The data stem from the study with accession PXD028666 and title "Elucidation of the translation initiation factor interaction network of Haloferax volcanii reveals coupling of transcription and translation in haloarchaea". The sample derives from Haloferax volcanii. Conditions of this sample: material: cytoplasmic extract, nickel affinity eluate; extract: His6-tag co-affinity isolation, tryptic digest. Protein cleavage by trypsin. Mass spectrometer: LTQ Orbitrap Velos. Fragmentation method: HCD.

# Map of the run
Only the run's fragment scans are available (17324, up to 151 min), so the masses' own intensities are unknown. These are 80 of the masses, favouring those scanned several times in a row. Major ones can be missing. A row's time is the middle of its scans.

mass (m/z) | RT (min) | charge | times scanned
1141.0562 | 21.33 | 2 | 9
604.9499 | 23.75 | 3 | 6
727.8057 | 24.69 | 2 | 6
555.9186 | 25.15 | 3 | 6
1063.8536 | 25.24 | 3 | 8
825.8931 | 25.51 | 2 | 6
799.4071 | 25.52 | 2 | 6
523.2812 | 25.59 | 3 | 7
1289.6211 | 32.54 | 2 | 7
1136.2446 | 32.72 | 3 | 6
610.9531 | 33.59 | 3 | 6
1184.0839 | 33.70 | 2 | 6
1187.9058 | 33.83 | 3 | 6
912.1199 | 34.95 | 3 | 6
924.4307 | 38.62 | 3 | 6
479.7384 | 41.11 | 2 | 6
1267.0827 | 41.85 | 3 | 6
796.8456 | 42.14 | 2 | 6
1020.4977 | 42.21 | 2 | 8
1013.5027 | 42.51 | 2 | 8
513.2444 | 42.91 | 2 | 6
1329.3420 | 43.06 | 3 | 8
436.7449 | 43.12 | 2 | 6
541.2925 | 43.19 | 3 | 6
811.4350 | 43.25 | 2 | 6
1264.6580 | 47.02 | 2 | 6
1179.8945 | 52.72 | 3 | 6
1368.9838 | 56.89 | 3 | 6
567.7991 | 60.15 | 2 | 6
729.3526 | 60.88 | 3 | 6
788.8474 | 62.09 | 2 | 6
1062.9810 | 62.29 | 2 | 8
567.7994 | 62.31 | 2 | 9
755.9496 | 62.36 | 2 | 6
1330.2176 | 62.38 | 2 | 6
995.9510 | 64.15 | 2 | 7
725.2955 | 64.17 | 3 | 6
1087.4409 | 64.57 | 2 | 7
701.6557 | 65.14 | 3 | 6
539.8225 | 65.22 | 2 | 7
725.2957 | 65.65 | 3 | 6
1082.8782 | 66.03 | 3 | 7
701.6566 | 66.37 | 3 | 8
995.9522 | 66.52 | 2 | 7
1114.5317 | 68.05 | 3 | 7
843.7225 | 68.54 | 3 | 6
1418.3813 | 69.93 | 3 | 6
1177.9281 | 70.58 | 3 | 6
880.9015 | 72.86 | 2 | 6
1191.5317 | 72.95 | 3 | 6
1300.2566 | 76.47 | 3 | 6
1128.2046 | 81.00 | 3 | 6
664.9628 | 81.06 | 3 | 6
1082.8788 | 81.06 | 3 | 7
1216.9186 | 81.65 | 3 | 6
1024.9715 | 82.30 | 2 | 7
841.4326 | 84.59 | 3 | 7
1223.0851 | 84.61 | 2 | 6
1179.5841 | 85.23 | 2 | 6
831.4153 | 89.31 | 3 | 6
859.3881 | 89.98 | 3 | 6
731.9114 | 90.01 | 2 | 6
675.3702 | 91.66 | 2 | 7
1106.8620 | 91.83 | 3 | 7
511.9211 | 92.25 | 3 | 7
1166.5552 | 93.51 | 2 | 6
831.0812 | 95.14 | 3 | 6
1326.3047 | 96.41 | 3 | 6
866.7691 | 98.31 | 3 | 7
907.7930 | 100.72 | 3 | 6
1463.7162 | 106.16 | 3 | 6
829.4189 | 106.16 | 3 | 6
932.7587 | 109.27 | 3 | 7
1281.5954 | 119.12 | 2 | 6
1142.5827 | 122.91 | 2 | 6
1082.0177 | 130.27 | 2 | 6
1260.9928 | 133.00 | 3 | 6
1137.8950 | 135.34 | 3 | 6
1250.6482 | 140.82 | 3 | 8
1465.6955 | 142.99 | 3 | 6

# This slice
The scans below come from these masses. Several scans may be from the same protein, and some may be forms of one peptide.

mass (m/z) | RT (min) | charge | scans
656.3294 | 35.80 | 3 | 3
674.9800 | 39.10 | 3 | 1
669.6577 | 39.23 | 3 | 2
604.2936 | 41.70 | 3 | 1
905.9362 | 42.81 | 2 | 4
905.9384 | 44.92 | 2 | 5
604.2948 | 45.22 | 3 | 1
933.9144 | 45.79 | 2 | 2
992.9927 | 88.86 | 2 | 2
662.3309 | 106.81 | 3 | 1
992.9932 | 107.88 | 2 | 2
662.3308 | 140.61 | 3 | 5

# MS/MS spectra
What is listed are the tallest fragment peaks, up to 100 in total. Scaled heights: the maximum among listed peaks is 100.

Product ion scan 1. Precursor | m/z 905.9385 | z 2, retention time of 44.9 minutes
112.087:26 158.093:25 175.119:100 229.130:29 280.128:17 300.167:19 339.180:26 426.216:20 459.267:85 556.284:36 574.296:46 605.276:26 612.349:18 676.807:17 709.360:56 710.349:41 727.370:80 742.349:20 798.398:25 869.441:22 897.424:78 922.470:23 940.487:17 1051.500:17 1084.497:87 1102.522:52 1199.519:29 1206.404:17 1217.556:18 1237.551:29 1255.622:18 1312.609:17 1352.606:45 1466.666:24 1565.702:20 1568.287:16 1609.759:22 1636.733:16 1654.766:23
Possible sequences:
1) RAEAAIDAAAEADD(-h2o)AAAAR (confidence 0.45)
2) RAEAAIDAAAEAD(-h2o)DAAAAR (confidence 0.40)
3) RAEAAIDAAAE(-h2o)ADDAAAAR (confidence 0.05)
From: NUDIX domain-containing protein (JK351_12485, A0A8T5C3S2)
Identified fragments, taking the likeliest candidate: 112.087: immonium R-17; 158.093: y1-17; 175.119: y1; 229.130: y2-17; 300.167: y3-17; 339.180: b3-18; 426.216: b9-18^2; 459.267: y5; 556.284: y6; 612.349: b6; 676.807: b14^2; 709.360: b7-18; 710.349: b7-17; 727.370: b7; 742.349: y8; 798.398: b8; 869.441: b9; 897.424: parent-17^2; 922.470: b10-18; 940.487: b10; 1051.500: b11-18; 1084.497: y12; 1199.519: y13; 1312.609: y14; 1352.606: b14; 1565.702: b17; 1636.733: b18; 1654.766: y18

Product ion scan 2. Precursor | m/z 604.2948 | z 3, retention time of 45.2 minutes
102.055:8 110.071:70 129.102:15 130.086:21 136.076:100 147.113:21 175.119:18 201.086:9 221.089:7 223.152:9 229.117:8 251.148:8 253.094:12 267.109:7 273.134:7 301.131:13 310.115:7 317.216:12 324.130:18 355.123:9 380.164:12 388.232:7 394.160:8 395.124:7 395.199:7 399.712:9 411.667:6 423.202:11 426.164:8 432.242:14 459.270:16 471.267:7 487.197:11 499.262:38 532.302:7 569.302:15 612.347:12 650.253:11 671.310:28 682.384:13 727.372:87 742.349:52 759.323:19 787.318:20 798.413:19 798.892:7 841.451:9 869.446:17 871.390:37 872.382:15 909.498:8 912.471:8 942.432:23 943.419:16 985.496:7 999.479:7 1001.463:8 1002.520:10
Possible sequences:
1) RAEAAIDAAAEAD(-h2o)DAAAAR (confidence 0.45)
2) RAEAAIDAAAEADD(-h2o)AAAAR (confidence 0.45)
From: NUDIX domain-containing protein (JK351_12485, A0A8T5C3S2)
Identified fragments, taking the likeliest candidate: 102.055: immonium E; 175.119: y1; 355.123: internal-AD(-h2o)DA; 388.232: y4; 399.712: b8^2; 459.270: y5; 471.267: a5; 499.262: b5; 612.347: b6; 671.310: y7; 727.372: b7; 742.349: y8; 798.413: b8; 841.451: a9; 869.446: b9; 871.390: y9; 942.432: y10

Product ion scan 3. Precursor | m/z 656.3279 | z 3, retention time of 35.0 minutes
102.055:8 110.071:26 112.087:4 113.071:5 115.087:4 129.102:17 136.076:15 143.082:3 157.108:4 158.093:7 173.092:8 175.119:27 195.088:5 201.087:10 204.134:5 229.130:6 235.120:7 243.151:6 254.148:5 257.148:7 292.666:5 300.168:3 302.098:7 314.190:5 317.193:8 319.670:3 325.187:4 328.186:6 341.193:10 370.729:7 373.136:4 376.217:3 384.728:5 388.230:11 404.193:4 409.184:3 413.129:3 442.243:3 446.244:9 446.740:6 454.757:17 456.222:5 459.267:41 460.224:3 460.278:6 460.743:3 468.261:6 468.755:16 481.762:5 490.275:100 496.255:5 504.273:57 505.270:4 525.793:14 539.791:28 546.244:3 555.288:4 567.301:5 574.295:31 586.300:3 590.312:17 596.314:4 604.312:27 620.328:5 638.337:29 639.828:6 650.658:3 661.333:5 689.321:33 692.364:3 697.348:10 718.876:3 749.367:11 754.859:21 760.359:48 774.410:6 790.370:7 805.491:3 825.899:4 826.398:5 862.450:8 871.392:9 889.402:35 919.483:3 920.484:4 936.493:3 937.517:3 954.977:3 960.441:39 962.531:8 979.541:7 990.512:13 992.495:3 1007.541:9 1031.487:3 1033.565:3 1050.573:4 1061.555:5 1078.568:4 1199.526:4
Possible sequences:
1) RRAEAAID(-h2o)AAAEADDAAAAR (confidence 0.85)
From: NUDIX domain-containing protein (JK351_12485, A0A8T5C3S2)
Identified fragments: 102.055: immonium E; 112.087: immonium R-17; 115.087: internal-AA-28; 143.082: internal-AA; 157.108: b2^2; 158.093: y1-17; 173.092: internal-AE-28; 175.119: y1; 201.087: internal-AE; 229.130: y2-17; 257.148: b4^2; 292.666: b5^2; 300.168: y3-17; 302.098: internal-ADD; 317.193: y3; 319.670: b6-17^2; 328.186: b6^2; 373.136: internal-ADDA; 376.217: b7-17^2; 384.728: b7^2; 388.230: y4; 442.243: y5-17; 459.267: y5; 468.755: b9^2; 504.273: b10^2; 539.791: b11^2; 567.301: b5-17; 574.295: y6; 604.312: b12^2; 638.337: b6-17; 639.828: b13^2; 650.658: parent-17^3; 689.321: y7; 697.348: b14^2; 754.859: b15^2; 760.359: y8; 790.370: b16^2; 825.899: b17^2; 826.398: b17^2 13C; 871.392: y9-18; 889.402: y9; 919.483: b9-17; 936.493: b9; 960.441: y10; 979.541: a10; 990.512: b10-17; 1007.541: b10; 1061.555: b11-17; 1078.568: b11; 1199.526: y13

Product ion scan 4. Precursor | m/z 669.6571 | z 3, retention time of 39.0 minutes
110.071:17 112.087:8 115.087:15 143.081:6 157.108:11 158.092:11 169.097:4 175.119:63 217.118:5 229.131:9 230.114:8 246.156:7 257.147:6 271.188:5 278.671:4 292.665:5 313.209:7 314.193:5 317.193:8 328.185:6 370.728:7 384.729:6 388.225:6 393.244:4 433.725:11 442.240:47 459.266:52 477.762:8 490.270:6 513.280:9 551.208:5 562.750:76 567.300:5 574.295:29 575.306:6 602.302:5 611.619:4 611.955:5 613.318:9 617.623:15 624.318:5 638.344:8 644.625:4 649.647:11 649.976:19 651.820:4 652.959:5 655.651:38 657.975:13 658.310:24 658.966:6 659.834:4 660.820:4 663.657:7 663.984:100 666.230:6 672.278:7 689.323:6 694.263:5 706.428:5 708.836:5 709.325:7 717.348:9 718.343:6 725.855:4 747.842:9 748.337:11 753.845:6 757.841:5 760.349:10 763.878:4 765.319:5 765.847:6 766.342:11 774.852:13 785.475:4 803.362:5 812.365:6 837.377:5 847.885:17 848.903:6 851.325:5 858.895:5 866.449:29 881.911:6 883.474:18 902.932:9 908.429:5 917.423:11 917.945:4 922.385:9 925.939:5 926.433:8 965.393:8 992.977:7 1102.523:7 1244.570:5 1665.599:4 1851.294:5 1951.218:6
Compared with scan 3, this peptide measures about 39.99 Da heavier. The peaks in common include that scan's b7^2, y1, y3, y4, y5, y6, y7 and y8. Moved by the same mass, divided by the ion's charge: scan 3's b12^2 to 624.318, b13^2 to 659.834, b14^2 to 717.348, b15^2 to 774.852.
Possible sequences:
1) RRAEAAIDAAAEADDAAAAR, carrying a sodium ion in place of a proton (+21.982 Da) at an undetermined site (confidence 0.90)
From: NUDIX domain-containing protein (JK351_12485, A0A8T5C3S2)
Identified fragments: 112.087: immonium R-17; 115.087: internal-AA-28; 143.081: internal-AA; 157.108: b2^2; 158.092: y1-17; 175.119: y1; 229.131: y2-17; 246.156: y2; 257.147: b4^2; 292.665: b5^2; 313.209: b2; 317.193: y3; 328.185: b6^2; 384.729: b7^2; 388.225: y4; 433.725: b8-17^2; 442.240: b8^2; 459.266: y5; 477.762: b9^2; 562.750: y12^2; 567.300: b5-17; 574.295: y6; 617.623: y19^3; 624.318: b12^2; 638.344: b6-17; 659.834: b13^2; 663.657: parent-18^3; 663.984: parent-17^3; 689.323: y7; 708.836: b14-17^2; 717.348: b14^2; 747.842: y16^2; 748.337: y16^2 13C; 760.349: y8; 765.847: b15-18^2; 766.342: b15-17^2; 774.852: b15^2; 803.362: y17-18^2; 812.365: y17^2; 837.377: b17-17^2; 847.885: y18^2; 866.449: b8-17; 883.474: b8; 908.429: b19-17^2; 917.423: y19-17^2; 925.939: y19^2; 926.433: y19^2 13C; 965.393: y10-17

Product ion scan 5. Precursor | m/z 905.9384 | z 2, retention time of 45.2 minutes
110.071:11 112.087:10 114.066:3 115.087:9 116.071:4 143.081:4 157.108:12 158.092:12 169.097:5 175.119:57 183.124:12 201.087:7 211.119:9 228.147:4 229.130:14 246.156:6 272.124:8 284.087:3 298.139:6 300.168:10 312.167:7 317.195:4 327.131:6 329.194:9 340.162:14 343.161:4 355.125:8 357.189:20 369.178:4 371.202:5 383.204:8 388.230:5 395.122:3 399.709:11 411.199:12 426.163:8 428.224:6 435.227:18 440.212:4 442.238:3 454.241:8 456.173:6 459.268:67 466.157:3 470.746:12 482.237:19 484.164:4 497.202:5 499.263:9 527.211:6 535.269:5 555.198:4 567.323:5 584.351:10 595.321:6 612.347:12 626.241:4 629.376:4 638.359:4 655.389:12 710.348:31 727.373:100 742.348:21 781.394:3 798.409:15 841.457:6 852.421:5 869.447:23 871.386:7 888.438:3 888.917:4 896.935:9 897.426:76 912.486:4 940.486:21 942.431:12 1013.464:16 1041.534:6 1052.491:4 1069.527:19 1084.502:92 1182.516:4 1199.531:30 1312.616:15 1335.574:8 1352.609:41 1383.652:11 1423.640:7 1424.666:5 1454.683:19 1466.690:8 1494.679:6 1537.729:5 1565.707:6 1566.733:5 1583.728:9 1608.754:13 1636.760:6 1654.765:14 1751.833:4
Possible sequences:
1) RAEAAIDAAAEAD(-h2o)DAAAAR (confidence 0.45)
2) RAEAAIDAAAEADD(-h2o)AAAAR (confidence 0.45)
From: NUDIX domain-containing protein (JK351_12485, A0A8T5C3S2)
Identified fragments, taking the likeliest candidate: 112.087: immonium R-17; 115.087: internal-AA-28; 143.081: internal-AA; 157.108: y1-18; 158.092: y1-17; 175.119: y1; 201.087: internal-AE; 211.119: b2-17; 228.147: b2; 229.130: y2-17; 246.156: y2; 272.124: internal-AEA; 284.087: internal-AD(-h2o)D; 300.168: y3-17; 317.195: y3; 329.194: a3; 340.162: b3-17; 343.161: internal-AEAA; 355.125: internal-AD(-h2o)DA; 357.189: b3; 371.202: y4-17; 388.230: y4; 411.199: b4-17; 428.224: b4; 435.227: b9^2; 442.238: y5-17; 459.268: y5; 470.746: b10^2; 482.237: b5-17; 499.263: b5; 535.269: b11^2; 584.351: a6; 595.321: b6-17; 612.347: b6; 710.348: b7-17; 727.373: b7; 742.348: y8; 798.409: b8; 841.457: a9; 852.421: b9-17; 869.447: b9; 871.386: y9; 896.935: parent-18^2; 897.426: parent-17^2; 912.486: a10; 940.486: b10; 942.431: y10; 1013.464: y11; 1041.534: a11; 1069.527: b11; 1084.502: y12; 1199.531: y13; 1312.616: y14; 1335.574: b14-17; 1352.609: b14; 1383.652: y15; 1423.640: b15; 1454.683: y16; 1466.690: a16; 1494.679: b16; 1537.729: a17; 1565.707: b17; 1583.728: y17; 1608.754: a18; 1636.760: b18; 1654.765: y18

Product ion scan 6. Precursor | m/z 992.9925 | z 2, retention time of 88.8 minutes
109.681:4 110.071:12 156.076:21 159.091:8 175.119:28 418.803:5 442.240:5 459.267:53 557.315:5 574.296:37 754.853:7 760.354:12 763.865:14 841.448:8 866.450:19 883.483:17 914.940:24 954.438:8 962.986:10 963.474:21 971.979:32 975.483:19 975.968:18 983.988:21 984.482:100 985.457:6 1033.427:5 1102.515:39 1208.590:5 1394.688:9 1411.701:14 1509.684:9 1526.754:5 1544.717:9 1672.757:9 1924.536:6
Against scan 3, this peptide measures about 18.01 Da heavier. Shared peaks include that scan's y1, y5, y6 and y8. Shifted by that mass, divided by the ion's charge: scan 3's b15^2 to 763.865.
Possible sequences:
1) RRAEAAIDAAAEADDAAAAR (confidence 0.90)
From: NUDIX domain-containing protein (JK351_12485, A0A8T5C3S2)
Identified fragments: 175.119: y1; 442.240: y5-17; 459.267: y5; 574.296: y6; 754.853: b15-18^2; 760.354: y8; 763.865: b15^2; 866.450: b8-17; 883.483: b8; 914.940: y19^2; 983.988: parent-18^2; 984.482: parent-17^2; 1102.515: y12; 1208.590: b12-17; 1394.688: b14-17; 1411.701: b14; 1509.684: b15-17; 1672.757: y18

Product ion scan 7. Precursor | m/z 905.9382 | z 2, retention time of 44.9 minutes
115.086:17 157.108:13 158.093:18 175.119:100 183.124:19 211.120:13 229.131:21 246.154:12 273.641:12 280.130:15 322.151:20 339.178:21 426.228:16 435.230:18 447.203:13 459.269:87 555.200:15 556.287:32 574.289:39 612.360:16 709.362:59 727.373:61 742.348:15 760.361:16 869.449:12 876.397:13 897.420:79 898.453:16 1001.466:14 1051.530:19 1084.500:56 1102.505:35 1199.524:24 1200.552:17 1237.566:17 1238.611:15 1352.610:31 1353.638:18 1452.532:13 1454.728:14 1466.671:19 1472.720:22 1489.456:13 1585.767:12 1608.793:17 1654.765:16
Relative to scan 3, the neutral mass is about 156.10 Da lighter. Recurring here: scan 3's y1, y5, y6, y8 and y13.
Possible sequences:
1) RAEAAIDAAAE(-h2o)ADDAAAAR (confidence 0.55)
2) RAEAAIDAAAEAD(-h2o)DAAAAR (confidence 0.30)
From: NUDIX domain-containing protein (JK351_12485, A0A8T5C3S2)
Identified fragments, taking the likeliest candidate: 157.108: y1-18; 158.093: y1-17; 175.119: y1; 211.120: b2-17; 229.131: y2-17; 246.154: y2; 339.178: b3-18; 426.228: b9-18^2; 435.230: b9^2; 459.269: y5; 556.287: y6-18; 574.289: y6; 709.362: b7-18; 727.373: b7; 742.348: y8-18; 760.361: y8; 869.449: b9; 897.420: parent-17^2; 1051.530: b11; 1084.500: y12; 1199.524: y13; 1237.566: b13; 1352.610: b14; 1654.765: y18

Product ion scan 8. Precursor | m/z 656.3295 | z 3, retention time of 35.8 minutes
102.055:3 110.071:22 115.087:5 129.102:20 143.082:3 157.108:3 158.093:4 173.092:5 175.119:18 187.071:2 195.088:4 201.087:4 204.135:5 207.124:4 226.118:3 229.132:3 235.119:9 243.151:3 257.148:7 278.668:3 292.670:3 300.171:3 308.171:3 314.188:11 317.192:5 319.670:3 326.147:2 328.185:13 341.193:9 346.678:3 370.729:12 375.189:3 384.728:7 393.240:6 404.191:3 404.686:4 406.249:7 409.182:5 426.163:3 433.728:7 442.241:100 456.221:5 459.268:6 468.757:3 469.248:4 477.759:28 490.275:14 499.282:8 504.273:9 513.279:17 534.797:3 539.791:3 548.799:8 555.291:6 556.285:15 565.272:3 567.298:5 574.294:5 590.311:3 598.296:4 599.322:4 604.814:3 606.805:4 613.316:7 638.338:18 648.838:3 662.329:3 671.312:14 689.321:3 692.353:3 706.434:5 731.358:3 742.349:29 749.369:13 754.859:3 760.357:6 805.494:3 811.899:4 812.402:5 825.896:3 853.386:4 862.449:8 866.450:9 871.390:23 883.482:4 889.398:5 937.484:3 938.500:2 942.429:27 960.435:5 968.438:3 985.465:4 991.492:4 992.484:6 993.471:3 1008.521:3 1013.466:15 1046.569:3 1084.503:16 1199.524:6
Same precursor as scan 3. A modification may sit on another residue here, which would move the fragments between the two sites. Recurring here: scan 3's b6^2, b7^2, b15^2, b17^2, y1, y3, y5 and y13.
Possible sequences:
1) RRAEAAIDAAAEADD(-h2o)AAAAR (confidence 0.50)
2) RRAEAAIDAAAEAD(-h2o)DAAAAR (confidence 0.40)
From: NUDIX domain-containing protein (JK351_12485, A0A8T5C3S2)
Identified fragments, taking the likeliest candidate: 102.055: immonium E; 115.087: internal-AA-28; 143.082: internal-AA; 157.108: b2^2; 158.093: y1-17; 173.092: internal-AE-28; 175.119: y1; 187.071: internal-DA; 201.087: internal-AE; 229.132: y2-17; 257.148: b4^2; 292.670: b5^2; 317.192: y3; 319.670: b6-17^2; 328.185: b6^2; 384.728: b7^2; 433.728: b8-17^2; 442.241: b8^2; 459.268: y5; 468.757: b9-18^2; 469.248: b9-17^2; 477.759: b9^2; 504.273: b10-18^2; 513.279: b10^2; 539.791: b11-18^2; 548.799: b11^2; 556.285: y6; 567.298: b5-17; 613.316: b12^2; 638.338: b6-17; 648.838: b13^2; 671.312: y7; 742.349: y8; 754.859: b15^2; 825.896: b17^2; 853.386: y9-18; 866.450: b8-17; 871.390: y9; 883.482: b8; 937.484: b9-17; 942.429: y10; 1008.521: b10-17; 1013.466: y11; 1084.503: y12; 1199.524: y13

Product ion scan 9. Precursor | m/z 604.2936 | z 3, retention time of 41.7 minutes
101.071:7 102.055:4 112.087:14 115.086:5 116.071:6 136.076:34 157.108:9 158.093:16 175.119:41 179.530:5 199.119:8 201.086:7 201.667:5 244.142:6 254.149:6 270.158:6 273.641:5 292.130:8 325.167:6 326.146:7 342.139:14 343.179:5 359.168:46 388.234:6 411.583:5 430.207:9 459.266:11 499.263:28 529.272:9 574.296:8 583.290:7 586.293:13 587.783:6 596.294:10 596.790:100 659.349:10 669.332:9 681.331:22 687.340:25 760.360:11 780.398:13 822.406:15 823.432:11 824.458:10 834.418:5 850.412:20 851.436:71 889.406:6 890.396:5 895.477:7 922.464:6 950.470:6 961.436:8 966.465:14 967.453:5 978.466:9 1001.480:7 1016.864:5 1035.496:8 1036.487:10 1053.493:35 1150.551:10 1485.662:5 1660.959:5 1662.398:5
Compared with scan 3, this peptide measures about 156.10 Da lighter. The peaks in common include scan 3's y1, y4, y5, y6, y8 and y9. Moved by the same mass: that scan's b9 to 780.398 (b8 here), b10 to 851.436 (b9 here), b11 to 922.464 (b10 here).
Possible sequences:
1) RAEAAID(-h2o)AAAEADDAAAAR (confidence 0.85)
From: NUDIX domain-containing protein (JK351_12485, A0A8T5C3S2)
Identified fragments: 102.055: immonium E; 112.087: immonium R-17; 157.108: y1-18; 158.093: y1-17; 175.119: y1; 388.234: y4; 459.266: y5; 499.263: b5; 574.296: y6; 760.360: y8; 780.398: b8; 834.418: b9-17; 851.436: b9; 889.406: y9; 922.464: b10

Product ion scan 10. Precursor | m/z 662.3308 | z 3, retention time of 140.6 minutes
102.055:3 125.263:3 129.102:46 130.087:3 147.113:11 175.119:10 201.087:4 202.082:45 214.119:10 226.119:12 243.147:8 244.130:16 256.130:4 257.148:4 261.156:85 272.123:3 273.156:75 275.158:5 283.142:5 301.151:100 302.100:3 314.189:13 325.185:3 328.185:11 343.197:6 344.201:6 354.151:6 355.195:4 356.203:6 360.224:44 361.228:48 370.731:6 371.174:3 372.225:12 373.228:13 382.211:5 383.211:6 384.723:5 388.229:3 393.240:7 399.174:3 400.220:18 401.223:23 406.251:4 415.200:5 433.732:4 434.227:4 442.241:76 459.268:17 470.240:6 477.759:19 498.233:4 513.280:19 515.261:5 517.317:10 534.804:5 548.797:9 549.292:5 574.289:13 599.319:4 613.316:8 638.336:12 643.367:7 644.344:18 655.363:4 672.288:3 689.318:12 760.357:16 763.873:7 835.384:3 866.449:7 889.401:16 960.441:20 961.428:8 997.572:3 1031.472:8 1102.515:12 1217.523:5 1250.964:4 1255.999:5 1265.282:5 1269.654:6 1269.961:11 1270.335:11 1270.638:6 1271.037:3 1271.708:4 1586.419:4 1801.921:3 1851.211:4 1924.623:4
Same neutral mass as scan 6, in a different charge state, but 52 min later. Shared peaks include that scan's b15^2, y1, y5, y6, y8 and y12.
Possible sequences:
1) RRAEAAIDAAAEADDAAAAR (confidence 0.99)
From: NUDIX domain-containing protein (JK351_12485, A0A8T5C3S2)
Identified fragments: 102.055: immonium E; 175.119: y1; 214.119: internal-AAA; 257.148: b4^2; 272.123: internal-AEA; 302.100: internal-ADD; 328.185: b6^2; 384.723: b7^2; 388.229: y4; 433.732: b8-17^2; 442.241: b8^2; 459.268: y5; 477.759: b9^2; 548.797: b11^2; 574.289: y6; 613.316: b12^2; 638.336: b6-17; 655.363: b6; 672.288: y7-17; 689.318: y7; 760.357: y8; 763.873: b15^2; 866.449: b8-17; 889.401: y9; 960.441: y10; 1031.472: y11; 1102.515: y12; 1217.523: y13

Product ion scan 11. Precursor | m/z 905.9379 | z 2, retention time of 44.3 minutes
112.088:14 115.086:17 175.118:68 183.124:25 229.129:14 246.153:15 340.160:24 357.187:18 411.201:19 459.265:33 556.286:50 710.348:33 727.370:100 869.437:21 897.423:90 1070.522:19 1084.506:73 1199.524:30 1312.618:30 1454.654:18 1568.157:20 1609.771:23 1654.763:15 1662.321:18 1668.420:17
Against scan 3, this peptide measures about 156.10 Da lighter. The peaks in common include scan 3's y1, y5 and y13.
Possible sequences:
1) RAEAAIDAAAEADD(-h2o)AAAAR (confidence 0.90)
From: NUDIX domain-containing protein (JK351_12485, A0A8T5C3S2)
Identified fragments: 112.088: immonium R-17; 175.118: y1; 229.129: y2-17; 246.153: y2; 340.160: b3-17; 357.187: b3; 411.201: b4-17; 459.265: y5; 556.286: y6; 710.348: b7-17; 727.370: b7; 869.437: b9; 897.423: parent-17^2; 1084.506: y12; 1199.524: y13; 1312.618: y14; 1654.763: y18

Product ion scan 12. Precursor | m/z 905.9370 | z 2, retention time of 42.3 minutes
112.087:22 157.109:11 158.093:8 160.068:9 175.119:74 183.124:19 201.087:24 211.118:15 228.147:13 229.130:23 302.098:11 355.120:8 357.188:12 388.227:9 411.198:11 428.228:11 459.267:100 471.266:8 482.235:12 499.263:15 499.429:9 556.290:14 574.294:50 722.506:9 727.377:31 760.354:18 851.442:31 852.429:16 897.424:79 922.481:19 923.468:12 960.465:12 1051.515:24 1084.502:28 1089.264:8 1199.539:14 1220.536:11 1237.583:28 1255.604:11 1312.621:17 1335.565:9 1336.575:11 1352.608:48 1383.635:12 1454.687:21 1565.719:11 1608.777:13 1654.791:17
Same neutral mass and time as scan 9, whose b5, b9, b10, y4, y5, y6 and y8 recur. So it is probably the same peptide, although on its own this scan gives no match.
Possible sequences: no peptide assigned

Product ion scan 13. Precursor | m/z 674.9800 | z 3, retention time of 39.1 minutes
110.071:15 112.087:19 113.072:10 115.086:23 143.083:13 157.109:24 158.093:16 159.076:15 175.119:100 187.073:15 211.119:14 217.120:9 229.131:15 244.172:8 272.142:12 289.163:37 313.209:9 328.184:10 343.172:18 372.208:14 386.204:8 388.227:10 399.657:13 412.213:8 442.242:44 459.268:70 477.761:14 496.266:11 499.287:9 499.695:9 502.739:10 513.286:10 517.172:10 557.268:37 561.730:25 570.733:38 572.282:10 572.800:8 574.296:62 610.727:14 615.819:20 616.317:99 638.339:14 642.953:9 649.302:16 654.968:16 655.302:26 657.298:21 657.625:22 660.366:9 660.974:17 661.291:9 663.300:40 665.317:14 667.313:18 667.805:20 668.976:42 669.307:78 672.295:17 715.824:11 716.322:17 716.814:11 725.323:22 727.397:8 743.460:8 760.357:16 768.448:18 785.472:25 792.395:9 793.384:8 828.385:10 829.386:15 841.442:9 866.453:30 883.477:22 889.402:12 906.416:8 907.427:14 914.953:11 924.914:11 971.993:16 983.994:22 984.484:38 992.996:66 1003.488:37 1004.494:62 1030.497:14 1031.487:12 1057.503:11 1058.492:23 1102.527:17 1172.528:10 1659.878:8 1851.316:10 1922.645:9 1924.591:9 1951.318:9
Compared with scan 10, this peptide measures about 37.95 Da heavier. Shared peaks include scan 10's b6^2, b8^2, b9^2, y1, y4, y5, y6 and y8.
Possible sequences:
1) RRAEAAIDAAAEADDAAAAR, carrying a calcium ion in place of two protons (+37.947 Da) at an undetermined site (confidence 0.90)
From: NUDIX domain-containing protein (JK351_12485, A0A8T5C3S2)
Identified fragments: 112.087: immonium R-17; 115.086: internal-AA-28; 143.083: internal-AA; 157.109: b2^2; 158.093: y1-17; 159.076: internal-DA-28; 175.119: y1; 187.073: internal-DA; 229.131: y2-17; 313.209: b2; 328.184: b6^2; 388.227: y4; 442.242: b8^2; 459.268: y5; 477.761: b9^2; 496.266: b4-17; 499.695: y10^2; 513.286: b4; 557.268: y6-17; 561.730: y12-18^2; 570.733: y12^2; 574.296: y6; 638.339: b6-17; 667.805: b13^2; 668.976: parent-18^3; 669.307: parent-17^3; 672.295: y7-17; 716.322: b14-18^2; 716.814: b14-17^2; 725.323: b14^2; 760.357: y8; 768.448: b7; 866.453: b8-17; 883.477: b8; 889.402: b18^2; 924.914: b19^2

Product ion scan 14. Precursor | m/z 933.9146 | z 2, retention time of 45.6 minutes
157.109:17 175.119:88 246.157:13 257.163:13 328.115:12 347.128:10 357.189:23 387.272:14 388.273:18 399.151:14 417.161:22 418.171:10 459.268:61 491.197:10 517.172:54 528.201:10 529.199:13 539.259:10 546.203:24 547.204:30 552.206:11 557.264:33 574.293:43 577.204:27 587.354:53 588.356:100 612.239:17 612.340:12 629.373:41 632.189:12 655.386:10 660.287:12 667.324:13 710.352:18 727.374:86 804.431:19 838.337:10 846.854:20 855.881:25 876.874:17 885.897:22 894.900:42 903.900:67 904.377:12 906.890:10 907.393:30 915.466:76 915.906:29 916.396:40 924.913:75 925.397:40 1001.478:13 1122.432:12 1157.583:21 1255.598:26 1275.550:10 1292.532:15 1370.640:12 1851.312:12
Possible sequences:
1) RAEAAIDAAAEADDAAAAR, carrying a calcium ion in place of two protons (+37.947 Da) at an undetermined site (confidence 0.40)
From: NUDIX domain-containing protein (JK351_12485, A0A8T5C3S2), if the peptide is right
Identified fragments: 157.109: y1-18; 175.119: y1; 246.157: y2; 357.189: b3; 459.268: y5; 612.239: y6; 612.340: b6; 710.352: b7-17; 727.374: b7; 838.337: b18-17^2; 846.854: b18^2; 855.881: y18^2; 924.913: parent-18^2; 925.397: parent-17^2; 1122.432: y12-18; 1255.598: b13

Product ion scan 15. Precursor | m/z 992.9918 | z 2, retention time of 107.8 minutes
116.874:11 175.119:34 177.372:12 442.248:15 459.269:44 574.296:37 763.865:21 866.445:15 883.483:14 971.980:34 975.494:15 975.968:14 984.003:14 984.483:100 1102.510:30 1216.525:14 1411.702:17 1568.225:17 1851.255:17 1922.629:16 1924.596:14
Same precursor as scan 6, but 19 min later. Shared peaks include scan 6's b8, b14, b15^2, y1, y5, y6 and y12.
Possible sequences:
1) RRAEAAIDAAAEADDAAAAR (confidence 0.60)
From: NUDIX domain-containing protein (JK351_12485, A0A8T5C3S2), if the peptide is right
Identified fragments: 175.119: y1; 442.248: y5-17; 459.269: y5; 574.296: y6; 763.865: b15^2; 866.445: b8-17; 883.483: b8; 984.003: parent-18^2; 984.483: parent-17^2; 1102.510: y12; 1411.702: b14

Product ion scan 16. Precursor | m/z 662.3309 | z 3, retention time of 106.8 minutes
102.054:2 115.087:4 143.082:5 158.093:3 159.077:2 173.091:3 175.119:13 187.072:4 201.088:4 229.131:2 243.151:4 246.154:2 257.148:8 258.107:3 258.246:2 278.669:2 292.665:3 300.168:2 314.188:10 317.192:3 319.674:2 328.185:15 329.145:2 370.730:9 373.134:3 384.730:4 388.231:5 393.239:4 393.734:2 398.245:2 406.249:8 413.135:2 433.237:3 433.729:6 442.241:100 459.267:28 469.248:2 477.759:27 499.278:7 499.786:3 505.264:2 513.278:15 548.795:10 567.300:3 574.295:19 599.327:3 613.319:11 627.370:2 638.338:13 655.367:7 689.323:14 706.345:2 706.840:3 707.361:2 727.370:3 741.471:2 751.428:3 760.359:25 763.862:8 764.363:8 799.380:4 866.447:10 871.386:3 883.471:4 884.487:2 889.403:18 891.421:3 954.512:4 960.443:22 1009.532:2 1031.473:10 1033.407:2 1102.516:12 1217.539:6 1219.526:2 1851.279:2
The same precursor as scan 10, but 34 min earlier. Shared peaks include scan 10's y6, y7, y8, y9, y10, y11, y12 and y13.
Possible sequences:
1) RRAEAAIDAAAEADDAAAAR (confidence 0.99)
From: NUDIX domain-containing protein (JK351_12485, A0A8T5C3S2)
Identified fragments: 102.054: immonium E; 115.087: internal-AA-28; 143.082: internal-AA; 158.093: y1-17; 159.077: internal-DA-28; 173.091: internal-AE-28; 175.119: y1; 187.072: internal-DA; 201.088: internal-AE; 229.131: y2-17; 246.154: y2; 257.148: b4^2; 258.107: internal-DAA; 292.665: b5^2; 300.168: y3-17; 317.192: y3; 319.674: b6-17^2; 328.185: b6^2; 329.145: internal-DAAA; 373.134: internal-ADDA; 384.730: b7^2; 388.231: y4; 433.237: b8-18^2; 433.729: b8-17^2; 442.241: b8^2; 459.267: y5; 469.248: b9-17^2; 477.759: b9^2; 513.278: b10^2; 548.795: b11^2; 567.300: b5-17; 574.295: y6; 613.319: b12^2; 627.370: a6; 638.338: b6-17; 655.367: b6; 689.323: y7; 706.345: b14^2; 751.428: b7-17; 760.359: y8; 763.862: b15^2; 764.363: b15^2 13C; 799.380: b16^2; 866.447: b8-17; 871.386: y9-18; 883.471: b8; 889.403: y9; 954.512: b9; 960.443: y10; 1031.473: y11; 1102.516: y12; 1217.539: y13

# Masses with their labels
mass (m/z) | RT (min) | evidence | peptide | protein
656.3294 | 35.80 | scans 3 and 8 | RRAEAAID(-h2o)AAAEADDAAAAR | NUDIX domain-containing protein (A0A8T5C3S2)
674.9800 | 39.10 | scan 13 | RRAEAAIDAAAEADDAAAAR plus a calcium ion in place of two protons (+37.947 Da), site not determined | NUDIX domain-containing protein (A0A8T5C3S2)
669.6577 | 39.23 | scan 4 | RRAEAAIDAAAEADDAAAAR, carrying a sodium ion in place of a proton (+21.982 Da) at an undetermined site | NUDIX domain-containing protein (A0A8T5C3S2)
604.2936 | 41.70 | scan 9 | RAEAAID(-h2o)AAAEADDAAAAR | NUDIX domain-containing protein (A0A8T5C3S2)
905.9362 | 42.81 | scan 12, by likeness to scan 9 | RAEAAID(-h2o)AAAEADDAAAAR | NUDIX domain-containing protein (A0A8T5C3S2)
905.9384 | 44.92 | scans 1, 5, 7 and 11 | RAEAAIDAAAEADD(-h2o)AAAAR | NUDIX domain-containing protein (A0A8T5C3S2)
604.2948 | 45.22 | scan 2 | RAEAAIDAAAEAD(-h2o)DAAAAR (site uncertain) | NUDIX domain-containing protein (A0A8T5C3S2)
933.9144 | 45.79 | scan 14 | RAEAAIDAAAEADDAAAAR, carrying a calcium ion in place of two protons (+37.947 Da) at an undetermined site (only a guess) | NUDIX domain-containing protein (A0A8T5C3S2), if the peptide is right
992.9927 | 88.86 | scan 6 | RRAEAAIDAAAEADDAAAAR | NUDIX domain-containing protein (A0A8T5C3S2)
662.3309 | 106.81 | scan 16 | RRAEAAIDAAAEADDAAAAR | NUDIX domain-containing protein (A0A8T5C3S2)
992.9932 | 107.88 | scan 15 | RRAEAAIDAAAEADDAAAAR (uncertain) | NUDIX domain-containing protein (A0A8T5C3S2), if the peptide is right
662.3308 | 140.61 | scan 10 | RRAEAAIDAAAEADDAAAAR | NUDIX domain-containing protein (A0A8T5C3S2)

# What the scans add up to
- Scans 1, 2, 3, 4, 5, 6, 7, 8, 9, 10, 11, 13 and 16: 2 peptides of NUDIX domain-containing protein (JK351_12485, A0A8T5C3S2). These scans cover residues 205-224 of its 413 residues. Scans 14 and 15 may belong here too.